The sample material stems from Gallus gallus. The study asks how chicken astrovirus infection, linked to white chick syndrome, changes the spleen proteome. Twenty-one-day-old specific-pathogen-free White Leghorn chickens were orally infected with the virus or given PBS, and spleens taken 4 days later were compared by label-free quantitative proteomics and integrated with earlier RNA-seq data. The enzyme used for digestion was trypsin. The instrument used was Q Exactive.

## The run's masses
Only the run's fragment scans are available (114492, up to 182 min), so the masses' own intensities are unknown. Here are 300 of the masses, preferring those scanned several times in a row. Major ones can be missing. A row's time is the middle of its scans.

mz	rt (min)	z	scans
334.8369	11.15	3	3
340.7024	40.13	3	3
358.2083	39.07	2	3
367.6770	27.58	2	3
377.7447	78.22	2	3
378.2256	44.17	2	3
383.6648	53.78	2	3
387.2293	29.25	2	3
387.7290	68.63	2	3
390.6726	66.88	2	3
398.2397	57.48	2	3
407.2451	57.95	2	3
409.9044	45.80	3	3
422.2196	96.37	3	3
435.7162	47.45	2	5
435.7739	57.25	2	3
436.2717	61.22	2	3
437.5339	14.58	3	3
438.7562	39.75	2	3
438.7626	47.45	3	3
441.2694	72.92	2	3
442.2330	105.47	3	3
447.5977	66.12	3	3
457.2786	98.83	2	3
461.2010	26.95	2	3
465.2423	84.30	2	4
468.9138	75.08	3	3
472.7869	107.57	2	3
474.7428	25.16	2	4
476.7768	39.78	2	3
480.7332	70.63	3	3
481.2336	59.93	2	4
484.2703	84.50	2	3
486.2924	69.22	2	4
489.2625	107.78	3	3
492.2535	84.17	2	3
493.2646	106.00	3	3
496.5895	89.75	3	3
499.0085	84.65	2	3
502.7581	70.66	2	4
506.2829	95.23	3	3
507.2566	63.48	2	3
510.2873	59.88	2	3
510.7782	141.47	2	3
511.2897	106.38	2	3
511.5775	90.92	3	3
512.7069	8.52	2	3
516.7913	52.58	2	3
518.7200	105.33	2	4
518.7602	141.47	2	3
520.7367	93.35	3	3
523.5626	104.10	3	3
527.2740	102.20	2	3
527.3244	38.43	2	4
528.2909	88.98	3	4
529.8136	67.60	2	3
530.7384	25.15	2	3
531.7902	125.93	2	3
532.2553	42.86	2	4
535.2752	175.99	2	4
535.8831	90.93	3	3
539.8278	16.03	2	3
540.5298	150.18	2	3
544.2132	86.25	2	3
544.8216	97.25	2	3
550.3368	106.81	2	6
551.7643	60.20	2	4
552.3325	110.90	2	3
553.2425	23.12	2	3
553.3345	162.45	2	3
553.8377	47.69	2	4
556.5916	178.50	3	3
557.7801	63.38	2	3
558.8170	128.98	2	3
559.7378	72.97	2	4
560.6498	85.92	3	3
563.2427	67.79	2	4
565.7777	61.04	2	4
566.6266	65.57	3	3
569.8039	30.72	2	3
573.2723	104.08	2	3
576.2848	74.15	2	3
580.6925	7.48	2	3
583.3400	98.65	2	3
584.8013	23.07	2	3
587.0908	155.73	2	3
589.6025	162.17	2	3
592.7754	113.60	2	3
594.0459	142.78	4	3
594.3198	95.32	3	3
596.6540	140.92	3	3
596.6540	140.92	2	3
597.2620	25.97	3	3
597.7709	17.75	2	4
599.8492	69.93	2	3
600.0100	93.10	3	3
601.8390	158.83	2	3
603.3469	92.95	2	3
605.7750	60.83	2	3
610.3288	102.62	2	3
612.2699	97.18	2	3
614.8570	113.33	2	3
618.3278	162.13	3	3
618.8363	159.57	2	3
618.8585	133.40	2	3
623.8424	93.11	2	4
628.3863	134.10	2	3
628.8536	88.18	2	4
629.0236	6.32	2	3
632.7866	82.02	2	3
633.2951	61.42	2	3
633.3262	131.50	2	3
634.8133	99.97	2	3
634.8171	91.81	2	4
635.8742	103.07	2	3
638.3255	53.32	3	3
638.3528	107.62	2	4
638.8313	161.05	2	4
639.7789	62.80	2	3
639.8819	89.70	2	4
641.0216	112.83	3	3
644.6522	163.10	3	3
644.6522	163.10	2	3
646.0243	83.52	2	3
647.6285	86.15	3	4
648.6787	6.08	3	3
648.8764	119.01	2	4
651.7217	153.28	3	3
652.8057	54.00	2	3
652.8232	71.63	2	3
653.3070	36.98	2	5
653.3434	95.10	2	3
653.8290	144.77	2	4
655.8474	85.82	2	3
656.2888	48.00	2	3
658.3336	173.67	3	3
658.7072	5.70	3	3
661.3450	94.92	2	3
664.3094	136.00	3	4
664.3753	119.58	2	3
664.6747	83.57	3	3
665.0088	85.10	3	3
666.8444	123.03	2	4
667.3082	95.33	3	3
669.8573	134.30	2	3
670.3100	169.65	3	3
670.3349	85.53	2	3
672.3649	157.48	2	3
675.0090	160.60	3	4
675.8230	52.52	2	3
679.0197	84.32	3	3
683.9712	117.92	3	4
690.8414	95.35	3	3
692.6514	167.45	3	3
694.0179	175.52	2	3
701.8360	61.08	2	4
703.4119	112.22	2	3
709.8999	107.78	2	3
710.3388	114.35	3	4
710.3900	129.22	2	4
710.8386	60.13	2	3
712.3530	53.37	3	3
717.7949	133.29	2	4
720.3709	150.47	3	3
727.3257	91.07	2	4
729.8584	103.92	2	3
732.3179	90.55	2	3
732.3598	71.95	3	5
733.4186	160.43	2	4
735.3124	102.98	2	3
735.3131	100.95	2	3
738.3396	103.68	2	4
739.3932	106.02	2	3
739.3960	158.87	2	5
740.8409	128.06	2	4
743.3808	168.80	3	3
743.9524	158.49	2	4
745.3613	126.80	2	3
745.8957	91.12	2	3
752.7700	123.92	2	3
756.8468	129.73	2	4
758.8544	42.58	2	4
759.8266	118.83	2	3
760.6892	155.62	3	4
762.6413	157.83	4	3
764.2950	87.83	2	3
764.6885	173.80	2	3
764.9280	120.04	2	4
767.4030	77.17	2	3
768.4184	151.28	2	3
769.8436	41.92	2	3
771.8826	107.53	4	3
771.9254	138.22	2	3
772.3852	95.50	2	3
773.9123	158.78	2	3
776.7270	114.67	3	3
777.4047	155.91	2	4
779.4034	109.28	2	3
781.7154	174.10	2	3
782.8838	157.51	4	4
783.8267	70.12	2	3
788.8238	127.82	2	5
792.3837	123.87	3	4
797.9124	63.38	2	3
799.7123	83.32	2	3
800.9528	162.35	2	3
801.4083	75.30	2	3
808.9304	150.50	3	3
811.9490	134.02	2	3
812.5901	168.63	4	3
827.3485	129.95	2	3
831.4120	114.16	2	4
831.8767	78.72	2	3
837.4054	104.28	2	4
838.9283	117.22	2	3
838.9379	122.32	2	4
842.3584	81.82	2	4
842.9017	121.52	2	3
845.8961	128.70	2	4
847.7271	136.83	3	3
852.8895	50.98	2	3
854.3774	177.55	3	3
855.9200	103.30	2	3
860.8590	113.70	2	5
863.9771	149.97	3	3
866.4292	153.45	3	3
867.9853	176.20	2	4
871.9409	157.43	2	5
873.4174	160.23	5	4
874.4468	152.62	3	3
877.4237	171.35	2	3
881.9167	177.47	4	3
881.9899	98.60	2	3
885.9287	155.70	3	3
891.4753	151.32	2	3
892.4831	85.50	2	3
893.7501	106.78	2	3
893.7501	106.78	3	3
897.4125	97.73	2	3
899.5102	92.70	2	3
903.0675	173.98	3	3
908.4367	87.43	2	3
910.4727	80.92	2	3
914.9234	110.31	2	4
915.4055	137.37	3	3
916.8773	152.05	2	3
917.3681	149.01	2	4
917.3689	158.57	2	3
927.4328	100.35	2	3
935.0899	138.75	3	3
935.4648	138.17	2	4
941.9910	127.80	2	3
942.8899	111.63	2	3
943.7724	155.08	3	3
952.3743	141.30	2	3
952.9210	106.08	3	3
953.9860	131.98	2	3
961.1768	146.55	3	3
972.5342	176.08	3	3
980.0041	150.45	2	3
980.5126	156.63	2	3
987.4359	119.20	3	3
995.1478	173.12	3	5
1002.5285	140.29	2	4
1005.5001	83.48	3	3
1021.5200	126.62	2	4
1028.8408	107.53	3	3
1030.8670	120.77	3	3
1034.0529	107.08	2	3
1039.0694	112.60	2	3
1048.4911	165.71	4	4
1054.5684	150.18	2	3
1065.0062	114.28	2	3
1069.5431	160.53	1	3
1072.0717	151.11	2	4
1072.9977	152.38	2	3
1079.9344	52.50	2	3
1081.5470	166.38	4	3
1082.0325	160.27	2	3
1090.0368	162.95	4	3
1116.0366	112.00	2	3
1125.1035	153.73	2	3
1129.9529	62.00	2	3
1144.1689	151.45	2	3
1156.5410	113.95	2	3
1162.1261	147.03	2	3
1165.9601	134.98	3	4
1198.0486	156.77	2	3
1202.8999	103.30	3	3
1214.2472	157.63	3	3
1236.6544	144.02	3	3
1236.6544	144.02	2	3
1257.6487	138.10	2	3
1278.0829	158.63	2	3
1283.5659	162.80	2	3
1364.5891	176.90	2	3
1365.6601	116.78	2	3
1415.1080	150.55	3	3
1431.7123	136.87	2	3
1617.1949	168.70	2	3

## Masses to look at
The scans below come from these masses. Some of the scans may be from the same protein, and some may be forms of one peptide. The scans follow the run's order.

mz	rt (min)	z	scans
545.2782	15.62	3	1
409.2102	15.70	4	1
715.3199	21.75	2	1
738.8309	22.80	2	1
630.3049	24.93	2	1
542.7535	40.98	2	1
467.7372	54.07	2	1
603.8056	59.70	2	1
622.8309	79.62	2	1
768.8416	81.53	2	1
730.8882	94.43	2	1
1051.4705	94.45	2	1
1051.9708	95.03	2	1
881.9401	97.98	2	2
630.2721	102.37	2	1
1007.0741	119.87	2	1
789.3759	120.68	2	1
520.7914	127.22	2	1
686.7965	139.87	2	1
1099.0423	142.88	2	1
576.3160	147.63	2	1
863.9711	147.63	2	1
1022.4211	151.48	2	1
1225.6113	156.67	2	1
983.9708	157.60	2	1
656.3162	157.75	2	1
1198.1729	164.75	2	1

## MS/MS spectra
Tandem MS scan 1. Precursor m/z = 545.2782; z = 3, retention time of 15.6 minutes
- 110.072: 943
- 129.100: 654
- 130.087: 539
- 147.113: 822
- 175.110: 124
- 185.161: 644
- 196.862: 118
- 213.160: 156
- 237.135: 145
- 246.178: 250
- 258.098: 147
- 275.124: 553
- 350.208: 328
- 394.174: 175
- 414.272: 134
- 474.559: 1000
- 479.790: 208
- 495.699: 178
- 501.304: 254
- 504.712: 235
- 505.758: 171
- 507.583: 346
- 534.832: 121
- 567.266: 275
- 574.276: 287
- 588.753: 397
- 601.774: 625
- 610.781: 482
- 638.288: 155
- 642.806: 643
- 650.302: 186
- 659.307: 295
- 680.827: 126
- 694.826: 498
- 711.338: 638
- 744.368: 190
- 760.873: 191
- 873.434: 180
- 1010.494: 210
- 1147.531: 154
Putative peptide: IVHHHHEQDSPAVK [0.99]
Source protein: WD repeat domain 75 (WDR75, A0A8V0YHC2)
Explained peaks:
  110.072 immonium H
  130.087 y1-NH3
  147.113 y1
  185.161 a2
  213.160 b2
  237.135 int(VH)
  246.178 y2
  275.124 int(HH)
  414.272 y4
  474.559 y12+++
  501.304 y5
  507.583 y13+++
  567.266 b9++
  574.276 y10++
  601.774 b10-H2O++
  610.781 b10++
  642.806 y11++
  650.302 b11-H2O++
  659.307 b11++
  694.826 b12++
  711.338 y12++
  744.368 b13++
  760.873 y13++
  873.434 y8
  1010.494 y9

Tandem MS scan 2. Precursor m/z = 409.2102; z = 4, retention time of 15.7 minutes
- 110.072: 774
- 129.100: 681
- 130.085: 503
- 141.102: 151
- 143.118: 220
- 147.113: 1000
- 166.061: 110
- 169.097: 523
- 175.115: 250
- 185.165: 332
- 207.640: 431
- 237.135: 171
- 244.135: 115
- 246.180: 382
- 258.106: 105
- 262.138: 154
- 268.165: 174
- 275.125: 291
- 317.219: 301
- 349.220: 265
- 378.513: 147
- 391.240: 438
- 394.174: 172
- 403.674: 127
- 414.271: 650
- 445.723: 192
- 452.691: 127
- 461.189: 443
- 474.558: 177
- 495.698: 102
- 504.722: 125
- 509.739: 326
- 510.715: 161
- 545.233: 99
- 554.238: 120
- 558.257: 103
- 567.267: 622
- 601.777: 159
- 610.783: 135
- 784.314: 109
Same neutral mass as scan 1, in a different charge state and at about the same time. Shared peaks include that scan's b9++, b10++, y1, y2, y4 and y12+++.
Putative peptide: IVHHHHEQDSPAVK [0.99]
Source protein: WD repeat domain 75 (WDR75, A0A8V0YHC2)
Explained peaks:
  110.072 immonium H
  130.085 y1-NH3
  141.102 int(PA-CO)
  147.113 y1
  169.097 int(PA)
  185.165 a2
  207.640 y4++
  237.135 int(VH)
  246.180 y2
  268.165 int(PAV)
  275.125 int(HH)
  317.219 y3
  378.513 b9+++
  414.271 y4
  445.723 b7++
  474.558 y12+++
  558.257 b9-H2O++
  567.267 b9++
  601.777 b10-H2O++
  610.783 b10++

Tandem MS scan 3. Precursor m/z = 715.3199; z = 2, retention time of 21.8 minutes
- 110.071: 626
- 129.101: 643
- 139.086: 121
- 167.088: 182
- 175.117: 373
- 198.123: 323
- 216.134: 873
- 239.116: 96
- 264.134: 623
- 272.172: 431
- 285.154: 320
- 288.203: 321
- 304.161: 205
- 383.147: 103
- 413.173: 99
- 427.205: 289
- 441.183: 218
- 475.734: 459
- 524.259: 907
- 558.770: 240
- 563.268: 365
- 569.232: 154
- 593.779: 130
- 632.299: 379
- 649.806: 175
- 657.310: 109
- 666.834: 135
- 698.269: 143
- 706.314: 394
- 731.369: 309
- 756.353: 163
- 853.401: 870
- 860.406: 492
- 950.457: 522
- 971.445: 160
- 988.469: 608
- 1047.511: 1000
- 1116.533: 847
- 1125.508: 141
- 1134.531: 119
Putative peptide: DSTHQEVGAAEER selected as M+1 [0.99]
Source protein: A-kinase anchoring protein 13 (AKAP13, A0A8V0ZBV8)
Explained peaks:
  110.071 immonium H
  175.117 y1
  304.161 y2
  563.268 y10++
  569.232 b5
  632.299 y6
  657.310 y12++
  698.269 b6
  706.314 prec-NH3++
  731.369 y7
  860.406 y8
  971.445 y9-NH3
  988.469 y9

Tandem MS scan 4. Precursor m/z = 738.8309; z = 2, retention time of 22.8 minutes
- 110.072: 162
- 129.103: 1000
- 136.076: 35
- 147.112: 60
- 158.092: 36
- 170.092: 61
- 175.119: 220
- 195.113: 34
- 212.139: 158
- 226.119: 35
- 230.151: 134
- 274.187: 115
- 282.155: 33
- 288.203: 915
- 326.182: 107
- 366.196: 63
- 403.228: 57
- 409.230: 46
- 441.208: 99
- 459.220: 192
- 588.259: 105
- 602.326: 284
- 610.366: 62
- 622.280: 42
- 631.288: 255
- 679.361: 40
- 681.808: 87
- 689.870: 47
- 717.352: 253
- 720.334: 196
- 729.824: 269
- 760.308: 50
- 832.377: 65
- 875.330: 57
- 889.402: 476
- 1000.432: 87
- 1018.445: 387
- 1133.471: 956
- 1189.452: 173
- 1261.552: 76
Putative peptide: GGTKDEGDDAQDLR [0.99]
Source protein: A-kinase anchoring protein 13 (AKAP13, A0A8V0ZBV8)
Explained peaks:
  158.092 y1-NH3
  175.119 y1
  212.139 int(TK-H2O)
  230.151 int(TK)
  288.203 y2
  326.182 b4-H2O
  403.228 y3
  441.208 b5-H2O
  459.220 b5
  588.259 b6
  602.326 y5
  622.280 y11-H2O++
  631.288 y11++
  681.808 y12++
  717.352 y6
  729.824 prec-H2O++
  760.308 b8
  832.377 y7
  875.330 b9
  889.402 y8
  1000.432 y9-H2O
  1018.445 y9
  1133.471 y10
  1189.452 b12
  1261.552 y11

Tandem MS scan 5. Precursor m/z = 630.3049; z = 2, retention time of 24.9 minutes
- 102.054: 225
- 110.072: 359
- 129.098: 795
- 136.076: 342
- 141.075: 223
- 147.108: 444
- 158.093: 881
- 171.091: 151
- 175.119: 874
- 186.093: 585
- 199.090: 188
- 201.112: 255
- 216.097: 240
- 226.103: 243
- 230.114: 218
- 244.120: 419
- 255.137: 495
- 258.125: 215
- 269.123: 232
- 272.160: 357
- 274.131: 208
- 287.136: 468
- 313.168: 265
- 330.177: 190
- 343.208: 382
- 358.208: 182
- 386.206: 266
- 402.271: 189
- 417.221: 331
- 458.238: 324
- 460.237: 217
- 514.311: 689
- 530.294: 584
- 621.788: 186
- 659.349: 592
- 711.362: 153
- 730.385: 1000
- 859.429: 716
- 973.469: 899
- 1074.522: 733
Putative peptide: NATNEAEINQR [0.99]
Source protein: A-kinase anchoring protein 13 (AKAP13, A0A8V0ZBV8)
Explained peaks:
  102.054 immonium E
  158.093 a2
  175.119 y1
  216.097 int(TN)
  269.123 b3-H2O
  287.136 b3
  330.177 y5++
  417.221 y3
  621.788 prec-NH3++
  659.349 y5
  730.385 y6
  859.429 y7
  973.469 y8
  1074.522 y9

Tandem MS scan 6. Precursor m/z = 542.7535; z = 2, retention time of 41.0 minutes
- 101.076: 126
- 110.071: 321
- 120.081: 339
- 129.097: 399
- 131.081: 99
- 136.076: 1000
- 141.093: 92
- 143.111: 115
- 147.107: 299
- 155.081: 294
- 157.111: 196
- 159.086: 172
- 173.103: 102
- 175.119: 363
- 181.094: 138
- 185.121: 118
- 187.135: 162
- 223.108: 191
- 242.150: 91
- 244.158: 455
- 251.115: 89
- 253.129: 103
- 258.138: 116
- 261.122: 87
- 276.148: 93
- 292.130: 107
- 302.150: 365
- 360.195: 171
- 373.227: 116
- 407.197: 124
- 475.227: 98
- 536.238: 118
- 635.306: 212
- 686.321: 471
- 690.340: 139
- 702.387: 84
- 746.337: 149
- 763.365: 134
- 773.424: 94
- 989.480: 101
Putative peptide: ASYQVEMEK [0.85] or another sequence or form [0.15]
Source protein: A-kinase anchoring protein 13 (AKAP13, A0A8V0ZBV8)
Explained peaks:
  131.081 a2
  136.076 immonium Y
  407.197 y3
  536.238 y4
  635.306 y5
  746.337 y6-NH3
  763.365 y6

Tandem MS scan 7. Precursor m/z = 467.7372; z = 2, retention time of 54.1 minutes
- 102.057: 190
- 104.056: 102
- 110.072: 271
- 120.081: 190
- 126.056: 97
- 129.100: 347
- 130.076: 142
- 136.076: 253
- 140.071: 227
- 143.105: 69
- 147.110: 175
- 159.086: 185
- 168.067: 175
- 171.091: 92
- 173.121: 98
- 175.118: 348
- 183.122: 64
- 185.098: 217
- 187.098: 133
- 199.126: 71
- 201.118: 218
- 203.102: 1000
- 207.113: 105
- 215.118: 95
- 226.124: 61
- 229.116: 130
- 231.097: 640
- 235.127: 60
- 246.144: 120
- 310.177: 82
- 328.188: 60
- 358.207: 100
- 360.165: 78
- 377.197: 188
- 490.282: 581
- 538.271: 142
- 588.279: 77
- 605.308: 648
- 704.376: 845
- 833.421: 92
Putative peptide: TEVDIMAR [0.99]
Source protein: Multifunctional protein ADE2 (AIRC, P38024)
Explained peaks:
  104.056 immonium M
  175.118 y1
  203.102 a2
  231.097 b2
  328.188 int(VDI)
  360.165 y3-NH3
  377.197 y3
  490.282 y4
  588.279 y5-NH3
  605.308 y5
  704.376 y6
  833.421 y7

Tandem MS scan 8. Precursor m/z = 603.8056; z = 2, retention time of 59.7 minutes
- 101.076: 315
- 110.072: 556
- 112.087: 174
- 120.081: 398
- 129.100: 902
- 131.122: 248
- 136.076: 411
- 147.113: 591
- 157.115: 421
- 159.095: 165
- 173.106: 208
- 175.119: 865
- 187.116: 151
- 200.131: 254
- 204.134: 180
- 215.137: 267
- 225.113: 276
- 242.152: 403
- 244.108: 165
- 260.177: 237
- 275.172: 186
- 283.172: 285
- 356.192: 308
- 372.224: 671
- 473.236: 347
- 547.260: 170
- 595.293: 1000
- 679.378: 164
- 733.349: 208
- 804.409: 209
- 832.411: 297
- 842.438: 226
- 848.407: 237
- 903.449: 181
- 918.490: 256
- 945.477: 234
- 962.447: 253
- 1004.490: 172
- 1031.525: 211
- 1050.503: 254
Putative peptide: RNFEWVAER [0.99]
Source protein: Multifunctional protein ADE2 (AIRC, P38024)
Explained peaks:
  112.087 immonium R-NH3
  120.081 immonium F
  175.119 y1
  547.260 b4
  595.293 prec-NH3++
  733.349 b5
  832.411 b6
  903.449 b7
  1050.503 y8

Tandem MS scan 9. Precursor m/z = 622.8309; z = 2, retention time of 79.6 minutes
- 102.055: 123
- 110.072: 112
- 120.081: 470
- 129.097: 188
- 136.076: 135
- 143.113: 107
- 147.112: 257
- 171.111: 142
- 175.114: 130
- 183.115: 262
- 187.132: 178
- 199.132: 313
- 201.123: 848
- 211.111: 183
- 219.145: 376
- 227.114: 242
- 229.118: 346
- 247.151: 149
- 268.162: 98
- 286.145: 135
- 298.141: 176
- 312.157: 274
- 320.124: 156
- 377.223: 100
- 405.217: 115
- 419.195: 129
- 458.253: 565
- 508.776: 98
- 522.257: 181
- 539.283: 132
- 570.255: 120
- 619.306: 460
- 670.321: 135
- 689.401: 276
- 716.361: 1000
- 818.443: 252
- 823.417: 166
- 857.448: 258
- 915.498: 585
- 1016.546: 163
Putative peptide: EVTPEALQMVK [0.99]
Source protein: Multifunctional protein ADE2 (AIRC, P38024)
Explained peaks:
  102.055 a1
  147.112 y1
  201.123 a2
  211.111 b2-H2O
  229.118 b2
  298.141 int(PEA)
  312.157 b3-H2O
  377.223 y3
  458.253 y8++
  508.776 y9++
  539.283 int(PEALQ)
  670.321 int(PEALQM)
  689.401 y6
  818.443 y7
  915.498 y8
  1016.546 y9

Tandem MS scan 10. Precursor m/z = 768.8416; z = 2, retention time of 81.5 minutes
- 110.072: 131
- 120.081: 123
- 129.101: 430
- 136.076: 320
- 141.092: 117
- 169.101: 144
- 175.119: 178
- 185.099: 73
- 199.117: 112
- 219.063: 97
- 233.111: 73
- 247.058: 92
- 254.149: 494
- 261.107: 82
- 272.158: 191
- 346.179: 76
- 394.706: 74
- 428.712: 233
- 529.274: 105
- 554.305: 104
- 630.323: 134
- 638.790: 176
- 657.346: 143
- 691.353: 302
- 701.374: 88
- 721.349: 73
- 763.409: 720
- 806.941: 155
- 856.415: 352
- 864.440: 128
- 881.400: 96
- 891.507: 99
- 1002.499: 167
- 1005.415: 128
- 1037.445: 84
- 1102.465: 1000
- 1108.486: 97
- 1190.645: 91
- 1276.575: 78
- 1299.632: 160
Putative peptide: ASLYPC[+45.9877]PETPQER [0.99]
Source protein: V-type proton ATPase 116 kDa subunit a 1 (ATP6V0A1, Q9I8D0)
Explained peaks:
  136.076 immonium Y
  175.119 y1
  219.063 int(PC[+45.9877]-CO)
  247.058 int(PC[+45.9877])
  254.149 b3-H2O
  272.158 b3
  428.712 y7++
  529.274 y4
  630.323 y5
  856.415 y7
  1005.415 y8
  1102.465 y9

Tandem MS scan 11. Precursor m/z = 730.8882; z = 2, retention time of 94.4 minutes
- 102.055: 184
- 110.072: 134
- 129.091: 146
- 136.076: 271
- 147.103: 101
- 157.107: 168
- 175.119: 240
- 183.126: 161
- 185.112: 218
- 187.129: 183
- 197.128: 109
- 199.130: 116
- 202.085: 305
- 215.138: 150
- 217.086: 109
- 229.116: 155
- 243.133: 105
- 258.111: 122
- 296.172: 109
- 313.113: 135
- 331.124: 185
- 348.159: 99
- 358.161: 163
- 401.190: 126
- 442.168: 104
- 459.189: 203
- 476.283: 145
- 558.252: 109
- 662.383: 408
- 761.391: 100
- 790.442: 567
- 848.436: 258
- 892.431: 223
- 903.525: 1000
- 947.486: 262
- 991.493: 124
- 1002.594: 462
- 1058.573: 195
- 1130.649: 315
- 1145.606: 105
Putative peptide: NSEQVLQSVTSLR [0.99]
Source protein: A-kinase anchoring protein 13 (AKAP13, A0A8V0ZBV8)
Explained peaks:
  102.055 immonium E
  157.107 y1-H2O
  175.119 y1
  202.085 b2
  258.111 int(EQ)
  313.113 b3-H2O
  331.124 b3
  476.283 y4
  558.252 b5
  662.383 y6
  790.442 y7
  903.525 y8
  1002.594 y9
  1130.649 y10

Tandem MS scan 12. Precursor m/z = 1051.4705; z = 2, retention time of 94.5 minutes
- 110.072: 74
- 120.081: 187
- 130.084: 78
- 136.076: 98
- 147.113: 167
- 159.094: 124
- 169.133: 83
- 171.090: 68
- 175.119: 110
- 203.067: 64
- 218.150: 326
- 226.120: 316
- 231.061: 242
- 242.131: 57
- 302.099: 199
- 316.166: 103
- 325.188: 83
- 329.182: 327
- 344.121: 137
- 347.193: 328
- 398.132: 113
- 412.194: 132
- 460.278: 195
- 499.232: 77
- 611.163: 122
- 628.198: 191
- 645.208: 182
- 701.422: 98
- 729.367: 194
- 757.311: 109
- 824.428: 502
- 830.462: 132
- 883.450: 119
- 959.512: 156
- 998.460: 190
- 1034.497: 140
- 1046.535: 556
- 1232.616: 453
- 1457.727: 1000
Putative peptide: DDANNDPQWSEEQLIEAK [0.99]
Source protein: Multifunctional protein ADE2 (AIRC, P38024)
Explained peaks:
  147.113 y1
  159.094 immonium W
  203.067 a2
  218.150 y2
  226.120 int(PQ)
  231.061 b2
  302.099 b3
  329.182 y3-H2O
  344.121 int(NND)
  347.193 y3
  398.132 b4-H2O
  460.278 y4
  499.232 int(PQWS)
  645.208 b6
  701.422 y6
  729.367 y12++
  757.311 int(PQWSEE)
  830.462 y7
  959.512 y8
  1046.535 y9
  1232.616 y10
  1457.727 y12

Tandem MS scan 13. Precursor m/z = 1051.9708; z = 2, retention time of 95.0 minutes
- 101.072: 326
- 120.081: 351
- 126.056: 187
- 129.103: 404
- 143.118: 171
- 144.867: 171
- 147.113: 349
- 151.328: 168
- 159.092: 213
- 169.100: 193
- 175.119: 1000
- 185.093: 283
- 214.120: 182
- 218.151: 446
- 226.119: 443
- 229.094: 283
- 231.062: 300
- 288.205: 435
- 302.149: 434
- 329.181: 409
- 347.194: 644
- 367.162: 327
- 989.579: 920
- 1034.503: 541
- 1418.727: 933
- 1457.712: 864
Putative peptide: DDANNDPQWSEEQLIEAK selected as M+1 [0.90]
Source protein: Multifunctional protein ADE2 (AIRC, P38024)
Explained peaks:
  101.072 immonium Q
  129.103 y1-H2O
  147.113 y1
  159.092 immonium W
  218.151 y2
  231.062 b2
  329.181 y3-H2O
  347.194 y3

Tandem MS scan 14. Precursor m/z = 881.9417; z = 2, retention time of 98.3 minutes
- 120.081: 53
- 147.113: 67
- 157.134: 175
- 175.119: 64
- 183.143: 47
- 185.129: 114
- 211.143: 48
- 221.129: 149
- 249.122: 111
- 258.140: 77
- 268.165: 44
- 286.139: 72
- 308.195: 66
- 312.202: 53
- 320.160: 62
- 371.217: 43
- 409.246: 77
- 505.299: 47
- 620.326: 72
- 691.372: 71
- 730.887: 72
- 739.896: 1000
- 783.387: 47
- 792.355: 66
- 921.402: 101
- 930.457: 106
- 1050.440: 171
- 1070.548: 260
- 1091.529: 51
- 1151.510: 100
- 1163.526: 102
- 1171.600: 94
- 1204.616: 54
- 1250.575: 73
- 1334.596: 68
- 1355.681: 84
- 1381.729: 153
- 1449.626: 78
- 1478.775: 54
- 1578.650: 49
Putative peptide: IGDILVNQFSGENAER selected as M+1 [0.70] or another sequence or form [0.30]
Source protein: A-kinase anchoring protein 13 (AKAP13, A0A8V0ZBV8), if the peptide is right
Explained peaks:
  120.081 immonium F
  175.119 y1
  258.140 a3
  286.139 b3
  1070.548 b10-NH3
  1151.510 y10
  1250.575 y11

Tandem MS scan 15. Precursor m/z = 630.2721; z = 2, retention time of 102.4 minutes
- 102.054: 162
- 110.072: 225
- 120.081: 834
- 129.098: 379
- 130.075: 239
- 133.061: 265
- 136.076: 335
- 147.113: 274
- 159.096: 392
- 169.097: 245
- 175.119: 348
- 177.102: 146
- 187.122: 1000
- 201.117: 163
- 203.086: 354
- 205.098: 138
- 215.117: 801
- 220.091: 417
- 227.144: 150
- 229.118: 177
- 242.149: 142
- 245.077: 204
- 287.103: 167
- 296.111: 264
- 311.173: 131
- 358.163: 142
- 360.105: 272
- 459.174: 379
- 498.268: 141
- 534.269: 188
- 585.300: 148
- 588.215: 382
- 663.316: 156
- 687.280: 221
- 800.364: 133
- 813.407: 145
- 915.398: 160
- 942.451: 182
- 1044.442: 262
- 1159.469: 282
Putative peptide: unidentified

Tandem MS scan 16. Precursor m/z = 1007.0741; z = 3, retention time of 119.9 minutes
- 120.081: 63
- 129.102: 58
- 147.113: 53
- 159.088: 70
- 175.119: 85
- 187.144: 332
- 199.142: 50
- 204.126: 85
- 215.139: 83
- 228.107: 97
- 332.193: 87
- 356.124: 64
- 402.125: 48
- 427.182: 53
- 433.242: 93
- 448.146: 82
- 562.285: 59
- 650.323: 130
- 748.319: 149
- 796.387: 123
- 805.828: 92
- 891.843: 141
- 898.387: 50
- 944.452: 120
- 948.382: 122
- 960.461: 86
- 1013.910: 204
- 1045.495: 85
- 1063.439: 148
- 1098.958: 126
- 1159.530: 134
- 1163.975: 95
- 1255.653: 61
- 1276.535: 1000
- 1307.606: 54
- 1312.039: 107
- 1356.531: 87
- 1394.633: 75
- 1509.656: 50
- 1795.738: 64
Putative peptide: GTSC[+45.9877]APEEAVMIGDDC[+45.9877]RDDVGGAQNAGMR selected as M+2 [0.90]
Source protein: Haloacid dehalogenase-like hydrolase domain-containing protein 2 (HDHD2, A0A8V0YH66)
Explained peaks:
  175.119 y1
  427.182 int(APEE)
  748.319 y14++
  805.828 y15++
  891.843 y17++
  948.382 y18++
  960.461 y10
  1013.910 y19++
  1063.439 y20++
  1098.958 y21++
  1276.535 y24++
  1312.039 y25++
  1356.531 b27++

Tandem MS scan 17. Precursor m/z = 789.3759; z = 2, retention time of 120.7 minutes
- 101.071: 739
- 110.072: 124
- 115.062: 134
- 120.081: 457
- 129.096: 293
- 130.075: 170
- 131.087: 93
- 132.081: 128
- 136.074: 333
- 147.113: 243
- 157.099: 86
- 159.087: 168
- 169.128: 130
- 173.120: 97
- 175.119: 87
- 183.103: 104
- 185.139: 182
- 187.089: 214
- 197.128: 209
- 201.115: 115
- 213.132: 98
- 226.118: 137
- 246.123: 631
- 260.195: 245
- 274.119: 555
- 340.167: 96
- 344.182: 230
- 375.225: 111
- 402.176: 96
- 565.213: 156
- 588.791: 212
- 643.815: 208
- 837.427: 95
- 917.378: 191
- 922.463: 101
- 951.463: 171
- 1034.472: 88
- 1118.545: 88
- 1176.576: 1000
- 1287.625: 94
Putative peptide: SWQPQNC[+45.9877]TLVDLK [0.99]
Source protein: Multifunctional protein ADE2 (AIRC, P38024)
Explained peaks:
  101.071 immonium Q
  147.113 y1
  226.118 int(QP)
  246.123 a2
  260.195 y2
  274.119 b2
  375.225 y3
  402.176 b3
  588.791 y10++
  643.815 y11-H2O++
  837.427 y7
  951.463 y8
  1176.576 y10

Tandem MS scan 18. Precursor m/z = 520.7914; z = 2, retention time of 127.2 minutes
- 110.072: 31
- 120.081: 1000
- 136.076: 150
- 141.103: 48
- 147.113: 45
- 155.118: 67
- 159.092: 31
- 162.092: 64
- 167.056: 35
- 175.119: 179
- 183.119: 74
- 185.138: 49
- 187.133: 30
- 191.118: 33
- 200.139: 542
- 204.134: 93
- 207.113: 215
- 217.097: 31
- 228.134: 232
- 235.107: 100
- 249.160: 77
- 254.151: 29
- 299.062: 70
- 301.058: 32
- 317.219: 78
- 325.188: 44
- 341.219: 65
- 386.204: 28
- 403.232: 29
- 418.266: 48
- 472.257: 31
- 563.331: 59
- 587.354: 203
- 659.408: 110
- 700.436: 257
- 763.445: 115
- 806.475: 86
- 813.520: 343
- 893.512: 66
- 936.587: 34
Putative peptide: FSFAGLTIGK [0.99]
Source protein: Multifunctional protein ADE2 (AIRC, P38024)
Explained peaks:
  120.081 immonium F
  147.113 y1
  204.134 y2
  207.113 a2
  217.097 b2-H2O
  235.107 b2
  317.219 y3
  418.266 y4
  659.408 y7
  806.475 y8
  893.512 y9

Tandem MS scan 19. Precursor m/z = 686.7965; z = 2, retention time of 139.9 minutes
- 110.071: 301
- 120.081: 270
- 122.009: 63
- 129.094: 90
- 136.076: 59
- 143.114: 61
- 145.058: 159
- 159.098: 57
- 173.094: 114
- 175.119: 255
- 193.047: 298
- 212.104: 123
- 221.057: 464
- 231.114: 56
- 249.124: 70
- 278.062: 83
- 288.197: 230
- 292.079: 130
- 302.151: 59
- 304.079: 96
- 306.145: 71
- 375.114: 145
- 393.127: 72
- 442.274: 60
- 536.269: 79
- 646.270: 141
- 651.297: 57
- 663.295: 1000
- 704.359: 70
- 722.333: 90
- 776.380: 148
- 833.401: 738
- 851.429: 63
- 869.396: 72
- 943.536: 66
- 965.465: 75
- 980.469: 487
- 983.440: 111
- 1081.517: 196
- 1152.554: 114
Putative peptide: AC[+45.9877]ATFGIPC[+45.9877]ELR [0.99]
Source protein: Multifunctional protein ADE2 (AIRC, P38024)
Explained peaks:
  120.081 immonium F
  173.094 int(AT)
  175.119 y1
  193.047 a2
  231.114 int(TF-H2O)
  249.124 int(TF)
  292.079 b3
  306.145 int(TFG)
  375.114 b4-H2O
  393.127 b4
  646.270 y5-NH3
  663.295 y5
  776.380 y6
  833.401 y7
  980.469 y8
  1081.517 y9
  1152.554 y10
Apparently also in the isolation window: AC[+45.9877]GLNFADVMMR [z=2] - b3 278.062, y4 536.269, y5 651.297, y6 722.333, y7 869.396, y8 983.440

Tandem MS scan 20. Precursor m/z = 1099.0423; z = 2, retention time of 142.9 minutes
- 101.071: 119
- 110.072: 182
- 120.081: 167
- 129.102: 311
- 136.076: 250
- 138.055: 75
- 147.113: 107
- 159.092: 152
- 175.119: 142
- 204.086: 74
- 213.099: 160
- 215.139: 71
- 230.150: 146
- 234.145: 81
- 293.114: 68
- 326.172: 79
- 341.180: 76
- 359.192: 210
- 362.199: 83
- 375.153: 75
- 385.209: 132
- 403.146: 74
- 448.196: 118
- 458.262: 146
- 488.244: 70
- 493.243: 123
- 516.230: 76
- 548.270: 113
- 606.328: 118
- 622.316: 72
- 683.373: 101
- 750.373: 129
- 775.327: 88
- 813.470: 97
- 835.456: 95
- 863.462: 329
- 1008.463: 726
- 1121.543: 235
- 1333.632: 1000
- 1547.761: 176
Putative peptide: TKEVYELPDIPGC[+45.9877]VLMQSK selected as M+1 [0.99]
Source protein: Multifunctional protein ADE2 (AIRC, P38024)
Explained peaks:
  101.071 immonium Q
  129.102 y1-H2O
  136.076 immonium Y
  147.113 y1
  230.150 b2
  234.145 y2
  293.114 int(YE)
  326.172 int(LPD)
  341.180 b3-H2O
  359.192 b3
  362.199 y3
  403.146 int(PGC[+45.9877]V)
  458.262 b4
  493.243 y4
  516.230 int(PGC[+45.9877]VL)
  606.328 y5
  750.373 b6
  835.456 a7
  863.462 b7
  1008.463 y9
  1121.543 y10
  1333.632 y12

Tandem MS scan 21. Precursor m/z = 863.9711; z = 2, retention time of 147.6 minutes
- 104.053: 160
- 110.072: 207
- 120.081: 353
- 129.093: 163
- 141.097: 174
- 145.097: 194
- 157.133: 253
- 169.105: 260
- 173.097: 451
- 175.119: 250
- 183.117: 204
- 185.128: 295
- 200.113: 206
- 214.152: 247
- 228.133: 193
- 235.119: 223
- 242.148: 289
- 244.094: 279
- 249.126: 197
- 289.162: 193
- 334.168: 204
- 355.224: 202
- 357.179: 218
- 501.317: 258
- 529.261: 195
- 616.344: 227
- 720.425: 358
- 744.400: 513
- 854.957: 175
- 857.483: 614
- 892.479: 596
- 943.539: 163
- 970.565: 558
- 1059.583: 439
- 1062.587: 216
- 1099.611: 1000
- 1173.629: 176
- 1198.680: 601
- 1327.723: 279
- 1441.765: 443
Putative peptide: TAINEVELLQDLVNR [0.99]
Source protein: A-kinase anchoring protein 13 (AKAP13, A0A8V0ZBV8)
Explained peaks:
  145.097 a2
  157.133 int(AI-CO)
  175.119 y1
  185.128 int(AI)
  228.133 int(IN)
  242.148 int(LQ)
  244.094 int(NE)
  289.162 y2
  357.179 int(INE)
  501.317 y4
  529.261 b5
  616.344 y5
  744.400 y6
  854.957 prec-H2O++
  857.483 y7
  970.565 y8
  1099.611 y9
  1198.680 y10
  1327.723 y11
  1441.765 y12

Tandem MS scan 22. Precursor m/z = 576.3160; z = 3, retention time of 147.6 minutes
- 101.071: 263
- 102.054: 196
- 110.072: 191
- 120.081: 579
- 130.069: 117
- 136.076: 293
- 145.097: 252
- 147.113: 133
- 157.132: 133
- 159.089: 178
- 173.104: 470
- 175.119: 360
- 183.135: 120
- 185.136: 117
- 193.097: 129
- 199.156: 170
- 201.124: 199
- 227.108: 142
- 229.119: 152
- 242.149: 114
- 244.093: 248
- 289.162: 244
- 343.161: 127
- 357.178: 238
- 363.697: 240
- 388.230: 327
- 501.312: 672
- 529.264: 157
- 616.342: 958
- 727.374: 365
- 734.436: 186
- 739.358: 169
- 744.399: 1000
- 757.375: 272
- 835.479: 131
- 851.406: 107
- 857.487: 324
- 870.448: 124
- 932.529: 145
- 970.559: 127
Same neutral mass as scan 21, in a different charge state and at about the same time. Recurring here: scan 21's b5, y1, y2, y4, y5, y6, y7 and y8.
Putative peptide: TAINEVELLQDLVNR [0.99]
Source protein: A-kinase anchoring protein 13 (AKAP13, A0A8V0ZBV8)
Explained peaks:
  101.071 immonium Q
  102.054 immonium E
  145.097 a2
  175.119 y1
  201.124 int(EV-CO)
  229.119 int(EV)
  242.149 int(LQ)
  244.093 int(NE)
  289.162 y2
  343.161 int(NEV)
  357.178 int(INE)
  363.697 y6-H2O++
  388.230 y3
  501.312 y4
  529.264 b5
  616.342 y5
  727.374 y6-NH3
  739.358 b7-H2O
  744.399 y6
  757.375 b7
  857.487 y7
  870.448 b8
  970.559 y8

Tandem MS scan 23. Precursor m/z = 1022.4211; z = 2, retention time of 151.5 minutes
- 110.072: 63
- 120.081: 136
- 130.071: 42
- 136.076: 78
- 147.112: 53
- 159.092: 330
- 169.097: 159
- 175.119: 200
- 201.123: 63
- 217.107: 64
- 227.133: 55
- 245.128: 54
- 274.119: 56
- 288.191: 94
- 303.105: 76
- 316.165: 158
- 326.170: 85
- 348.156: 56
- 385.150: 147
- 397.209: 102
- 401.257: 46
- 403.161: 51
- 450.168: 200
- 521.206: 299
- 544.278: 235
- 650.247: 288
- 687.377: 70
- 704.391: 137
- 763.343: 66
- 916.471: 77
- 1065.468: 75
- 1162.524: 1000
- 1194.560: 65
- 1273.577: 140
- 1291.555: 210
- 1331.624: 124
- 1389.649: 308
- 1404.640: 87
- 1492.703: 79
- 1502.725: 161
Putative peptide: ESWC[+45.9877]SLEPC[+45.9877]PDSSLLER selected as M+1 [0.99]
Source protein: A-kinase anchoring protein 13 (AKAP13, A0A8V0ZBV8)
Explained peaks:
  159.092 immonium W
  175.119 y1
  201.123 int(SL)
  274.119 int(SW)
  385.150 b3-H2O
  403.161 b3
  687.377 y6-NH3
  704.391 y6
  916.471 y8
  1065.468 y9
  1162.524 y10
  1291.555 y11
  1404.640 y12

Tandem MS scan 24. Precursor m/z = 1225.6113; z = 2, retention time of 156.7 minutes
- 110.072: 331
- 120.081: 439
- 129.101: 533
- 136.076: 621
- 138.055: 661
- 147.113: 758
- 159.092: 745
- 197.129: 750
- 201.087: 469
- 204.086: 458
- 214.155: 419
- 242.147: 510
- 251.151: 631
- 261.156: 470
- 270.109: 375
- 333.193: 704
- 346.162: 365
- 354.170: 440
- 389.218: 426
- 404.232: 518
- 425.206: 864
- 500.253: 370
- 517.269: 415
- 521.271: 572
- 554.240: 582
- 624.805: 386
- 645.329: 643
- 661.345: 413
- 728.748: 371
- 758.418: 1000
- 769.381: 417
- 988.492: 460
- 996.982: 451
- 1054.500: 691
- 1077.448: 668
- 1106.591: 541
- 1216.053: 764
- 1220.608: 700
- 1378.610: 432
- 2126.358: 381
Putative peptide: QLEAESWSQAVDSLFLQQQNK selected as M+1 [0.90]
Source protein: A-kinase anchoring protein 13 (AKAP13, A0A8V0ZBV8)
Explained peaks:
  120.081 immonium F
  129.101 y1-H2O
  147.113 y1
  159.092 immonium W
  201.087 int(EA)
  214.155 a2
  242.147 b2
  261.156 y2
  354.170 b3-NH3
  389.218 y3
  425.206 b4-NH3
  500.253 y4-NH3
  517.269 y4
  554.240 b5-NH3
  645.329 y5
  758.418 y6
  1220.608 y10

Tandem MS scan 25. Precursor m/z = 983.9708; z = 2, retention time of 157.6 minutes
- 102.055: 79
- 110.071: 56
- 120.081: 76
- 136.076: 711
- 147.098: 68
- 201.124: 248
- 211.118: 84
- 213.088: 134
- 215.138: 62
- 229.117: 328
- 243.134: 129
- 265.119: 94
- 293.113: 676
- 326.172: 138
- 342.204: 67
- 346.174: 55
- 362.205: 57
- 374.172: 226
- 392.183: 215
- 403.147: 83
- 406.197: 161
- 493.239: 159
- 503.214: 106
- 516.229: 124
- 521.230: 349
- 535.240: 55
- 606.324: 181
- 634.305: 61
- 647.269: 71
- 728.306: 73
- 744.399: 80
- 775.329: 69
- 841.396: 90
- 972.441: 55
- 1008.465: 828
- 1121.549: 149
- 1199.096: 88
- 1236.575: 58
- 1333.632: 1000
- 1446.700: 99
Putative peptide: EVYELPDIPGC[+45.9877]VLMQSK [0.99]
Source protein: Multifunctional protein ADE2 (AIRC, P38024)
Explained peaks:
  102.055 a1
  136.076 immonium Y
  201.124 a2
  213.088 int(PD)
  215.138 int(EL-CO)
  229.117 b2
  243.134 int(EL)
  265.119 int(YE-CO)
  293.113 int(YE)
  326.172 int(LPD)
  362.205 y3
  374.172 b3-H2O
  392.183 b3
  403.147 int(PGC[+45.9877]V)
  406.197 int(YEL)
  493.239 y4
  503.214 b4-H2O
  516.229 int(PGC[+45.9877]VL)
  521.230 b4
  606.324 y5
  634.305 b5
  647.269 int(PGC[+45.9877]VLM)
  1008.465 y9
  1121.549 y10
  1236.575 y11
  1333.632 y12
  1446.700 y13

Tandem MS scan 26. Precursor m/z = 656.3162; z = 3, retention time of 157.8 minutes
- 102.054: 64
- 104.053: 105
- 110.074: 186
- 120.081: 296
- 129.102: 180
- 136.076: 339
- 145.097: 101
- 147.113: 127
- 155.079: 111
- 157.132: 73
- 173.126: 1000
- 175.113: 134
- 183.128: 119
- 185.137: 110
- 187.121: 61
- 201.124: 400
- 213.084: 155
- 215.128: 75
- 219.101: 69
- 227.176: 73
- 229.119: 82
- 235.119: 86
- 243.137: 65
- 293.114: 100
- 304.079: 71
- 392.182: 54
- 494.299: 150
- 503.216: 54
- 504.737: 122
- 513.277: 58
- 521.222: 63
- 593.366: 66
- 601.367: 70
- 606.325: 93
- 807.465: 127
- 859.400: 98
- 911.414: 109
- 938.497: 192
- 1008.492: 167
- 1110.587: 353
Same neutral mass as scan 25, at another charge and at about the same time. Shared peaks include that scan's b2, b3, b4 and y5.
Putative peptide: EVYELPDIPGC[+45.9877]VLMQSK [0.90]
Source protein: Multifunctional protein ADE2 (AIRC, P38024)
Explained peaks:
  102.054 a1
  104.053 immonium M
  129.102 y1-H2O
  136.076 immonium Y
  147.113 y1
  201.124 a2
  229.119 b2
  304.079 int(PGC[+45.9877])
  392.182 b3
  503.216 b4-H2O
  504.737 y9++
  521.222 b4
  606.325 y5
  911.414 y8
Apparently also in the isolation window: TVTAMDVVYALK [z=2] - y4 494.299, y5 593.366, y7 807.465, y8 938.497, y10 1110.587

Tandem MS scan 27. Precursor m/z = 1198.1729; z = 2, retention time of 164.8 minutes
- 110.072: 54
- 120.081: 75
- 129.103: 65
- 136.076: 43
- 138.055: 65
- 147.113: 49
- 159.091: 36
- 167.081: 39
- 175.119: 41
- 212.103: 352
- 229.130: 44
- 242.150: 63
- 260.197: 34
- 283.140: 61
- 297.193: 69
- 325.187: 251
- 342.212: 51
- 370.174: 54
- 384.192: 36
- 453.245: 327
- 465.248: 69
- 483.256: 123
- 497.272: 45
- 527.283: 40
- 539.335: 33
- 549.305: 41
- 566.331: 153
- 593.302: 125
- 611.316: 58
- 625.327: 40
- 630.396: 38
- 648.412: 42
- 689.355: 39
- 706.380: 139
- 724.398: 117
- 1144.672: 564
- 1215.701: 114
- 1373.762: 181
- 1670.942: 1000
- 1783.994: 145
Putative peptide: no reliable match

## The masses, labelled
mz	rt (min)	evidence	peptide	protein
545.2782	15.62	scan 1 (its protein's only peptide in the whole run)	IVHHHHEQDSPAVK	WDR75 (rests on one peptide)
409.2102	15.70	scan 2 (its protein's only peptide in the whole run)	IVHHHHEQDSPAVK	WDR75 (rests on one peptide)
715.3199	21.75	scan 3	DSTHQEVGAAEER selected as M+1	AKAP13
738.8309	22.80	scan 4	GGTKDEGDDAQDLR	AKAP13
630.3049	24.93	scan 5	NATNEAEINQR	AKAP13
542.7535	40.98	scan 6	ASYQVEMEK	AKAP13
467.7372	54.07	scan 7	TEVDIMAR	AIRC
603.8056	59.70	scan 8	RNFEWVAER	AIRC
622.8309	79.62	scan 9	EVTPEALQMVK	AIRC
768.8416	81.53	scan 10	ASLYPC[+45.9877]PETPQER	ATP6V0A1
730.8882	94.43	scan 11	NSEQVLQSVTSLR	AKAP13
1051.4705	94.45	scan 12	DDANNDPQWSEEQLIEAK	AIRC
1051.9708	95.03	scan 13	DDANNDPQWSEEQLIEAK selected as M+1	AIRC
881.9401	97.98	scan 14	IGDILVNQFSGENAER selected as M+1 (uncertain)	AKAP13, if the peptide is right
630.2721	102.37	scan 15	unassigned	-
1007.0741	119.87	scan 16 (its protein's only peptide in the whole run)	GTSC[+45.9877]APEEAVMIGDDC[+45.9877]RDDVGGAQNAGMR selected as M+2	HDHD2 (rests on one peptide)
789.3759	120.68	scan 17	SWQPQNC[+45.9877]TLVDLK	AIRC
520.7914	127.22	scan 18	FSFAGLTIGK	AIRC
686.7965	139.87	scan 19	AC[+45.9877]ATFGIPC[+45.9877]ELR	AIRC
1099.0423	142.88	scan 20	TKEVYELPDIPGC[+45.9877]VLMQSK selected as M+1	AIRC
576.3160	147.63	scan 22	TAINEVELLQDLVNR	AKAP13
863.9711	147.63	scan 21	TAINEVELLQDLVNR	AKAP13
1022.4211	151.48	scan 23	ESWC[+45.9877]SLEPC[+45.9877]PDSSLLER selected as M+1	AKAP13
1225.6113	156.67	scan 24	QLEAESWSQAVDSLFLQQQNK selected as M+1	AKAP13
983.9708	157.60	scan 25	EVYELPDIPGC[+45.9877]VLMQSK	AIRC
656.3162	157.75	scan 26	EVYELPDIPGC[+45.9877]VLMQSK	AIRC
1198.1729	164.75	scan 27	unassigned	-

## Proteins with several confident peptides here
- Scans 3, 4, 5, 6, 11, 21, 22, 23 and 24: 8 peptides of A-kinase anchoring protein 13 (AKAP13, A0A8V0ZBV8). These scans cover residues 453-465, 1256-1272, 1438-1448, 1839-1859, 2287-2301, 2347-2360, 2383-2395 and 2511-2519 of its 2672 residues. Scan 14 may belong here too.
- Scans 7, 8, 9, 12, 13, 17, 18, 19, 20, 25 and 26: 9 peptides of Multifunctional protein ADE2 (AIRC, P38024). These scans cover residues 19-37, 133-168, 180-192, 237-256 and 288-299 of its 426 residues.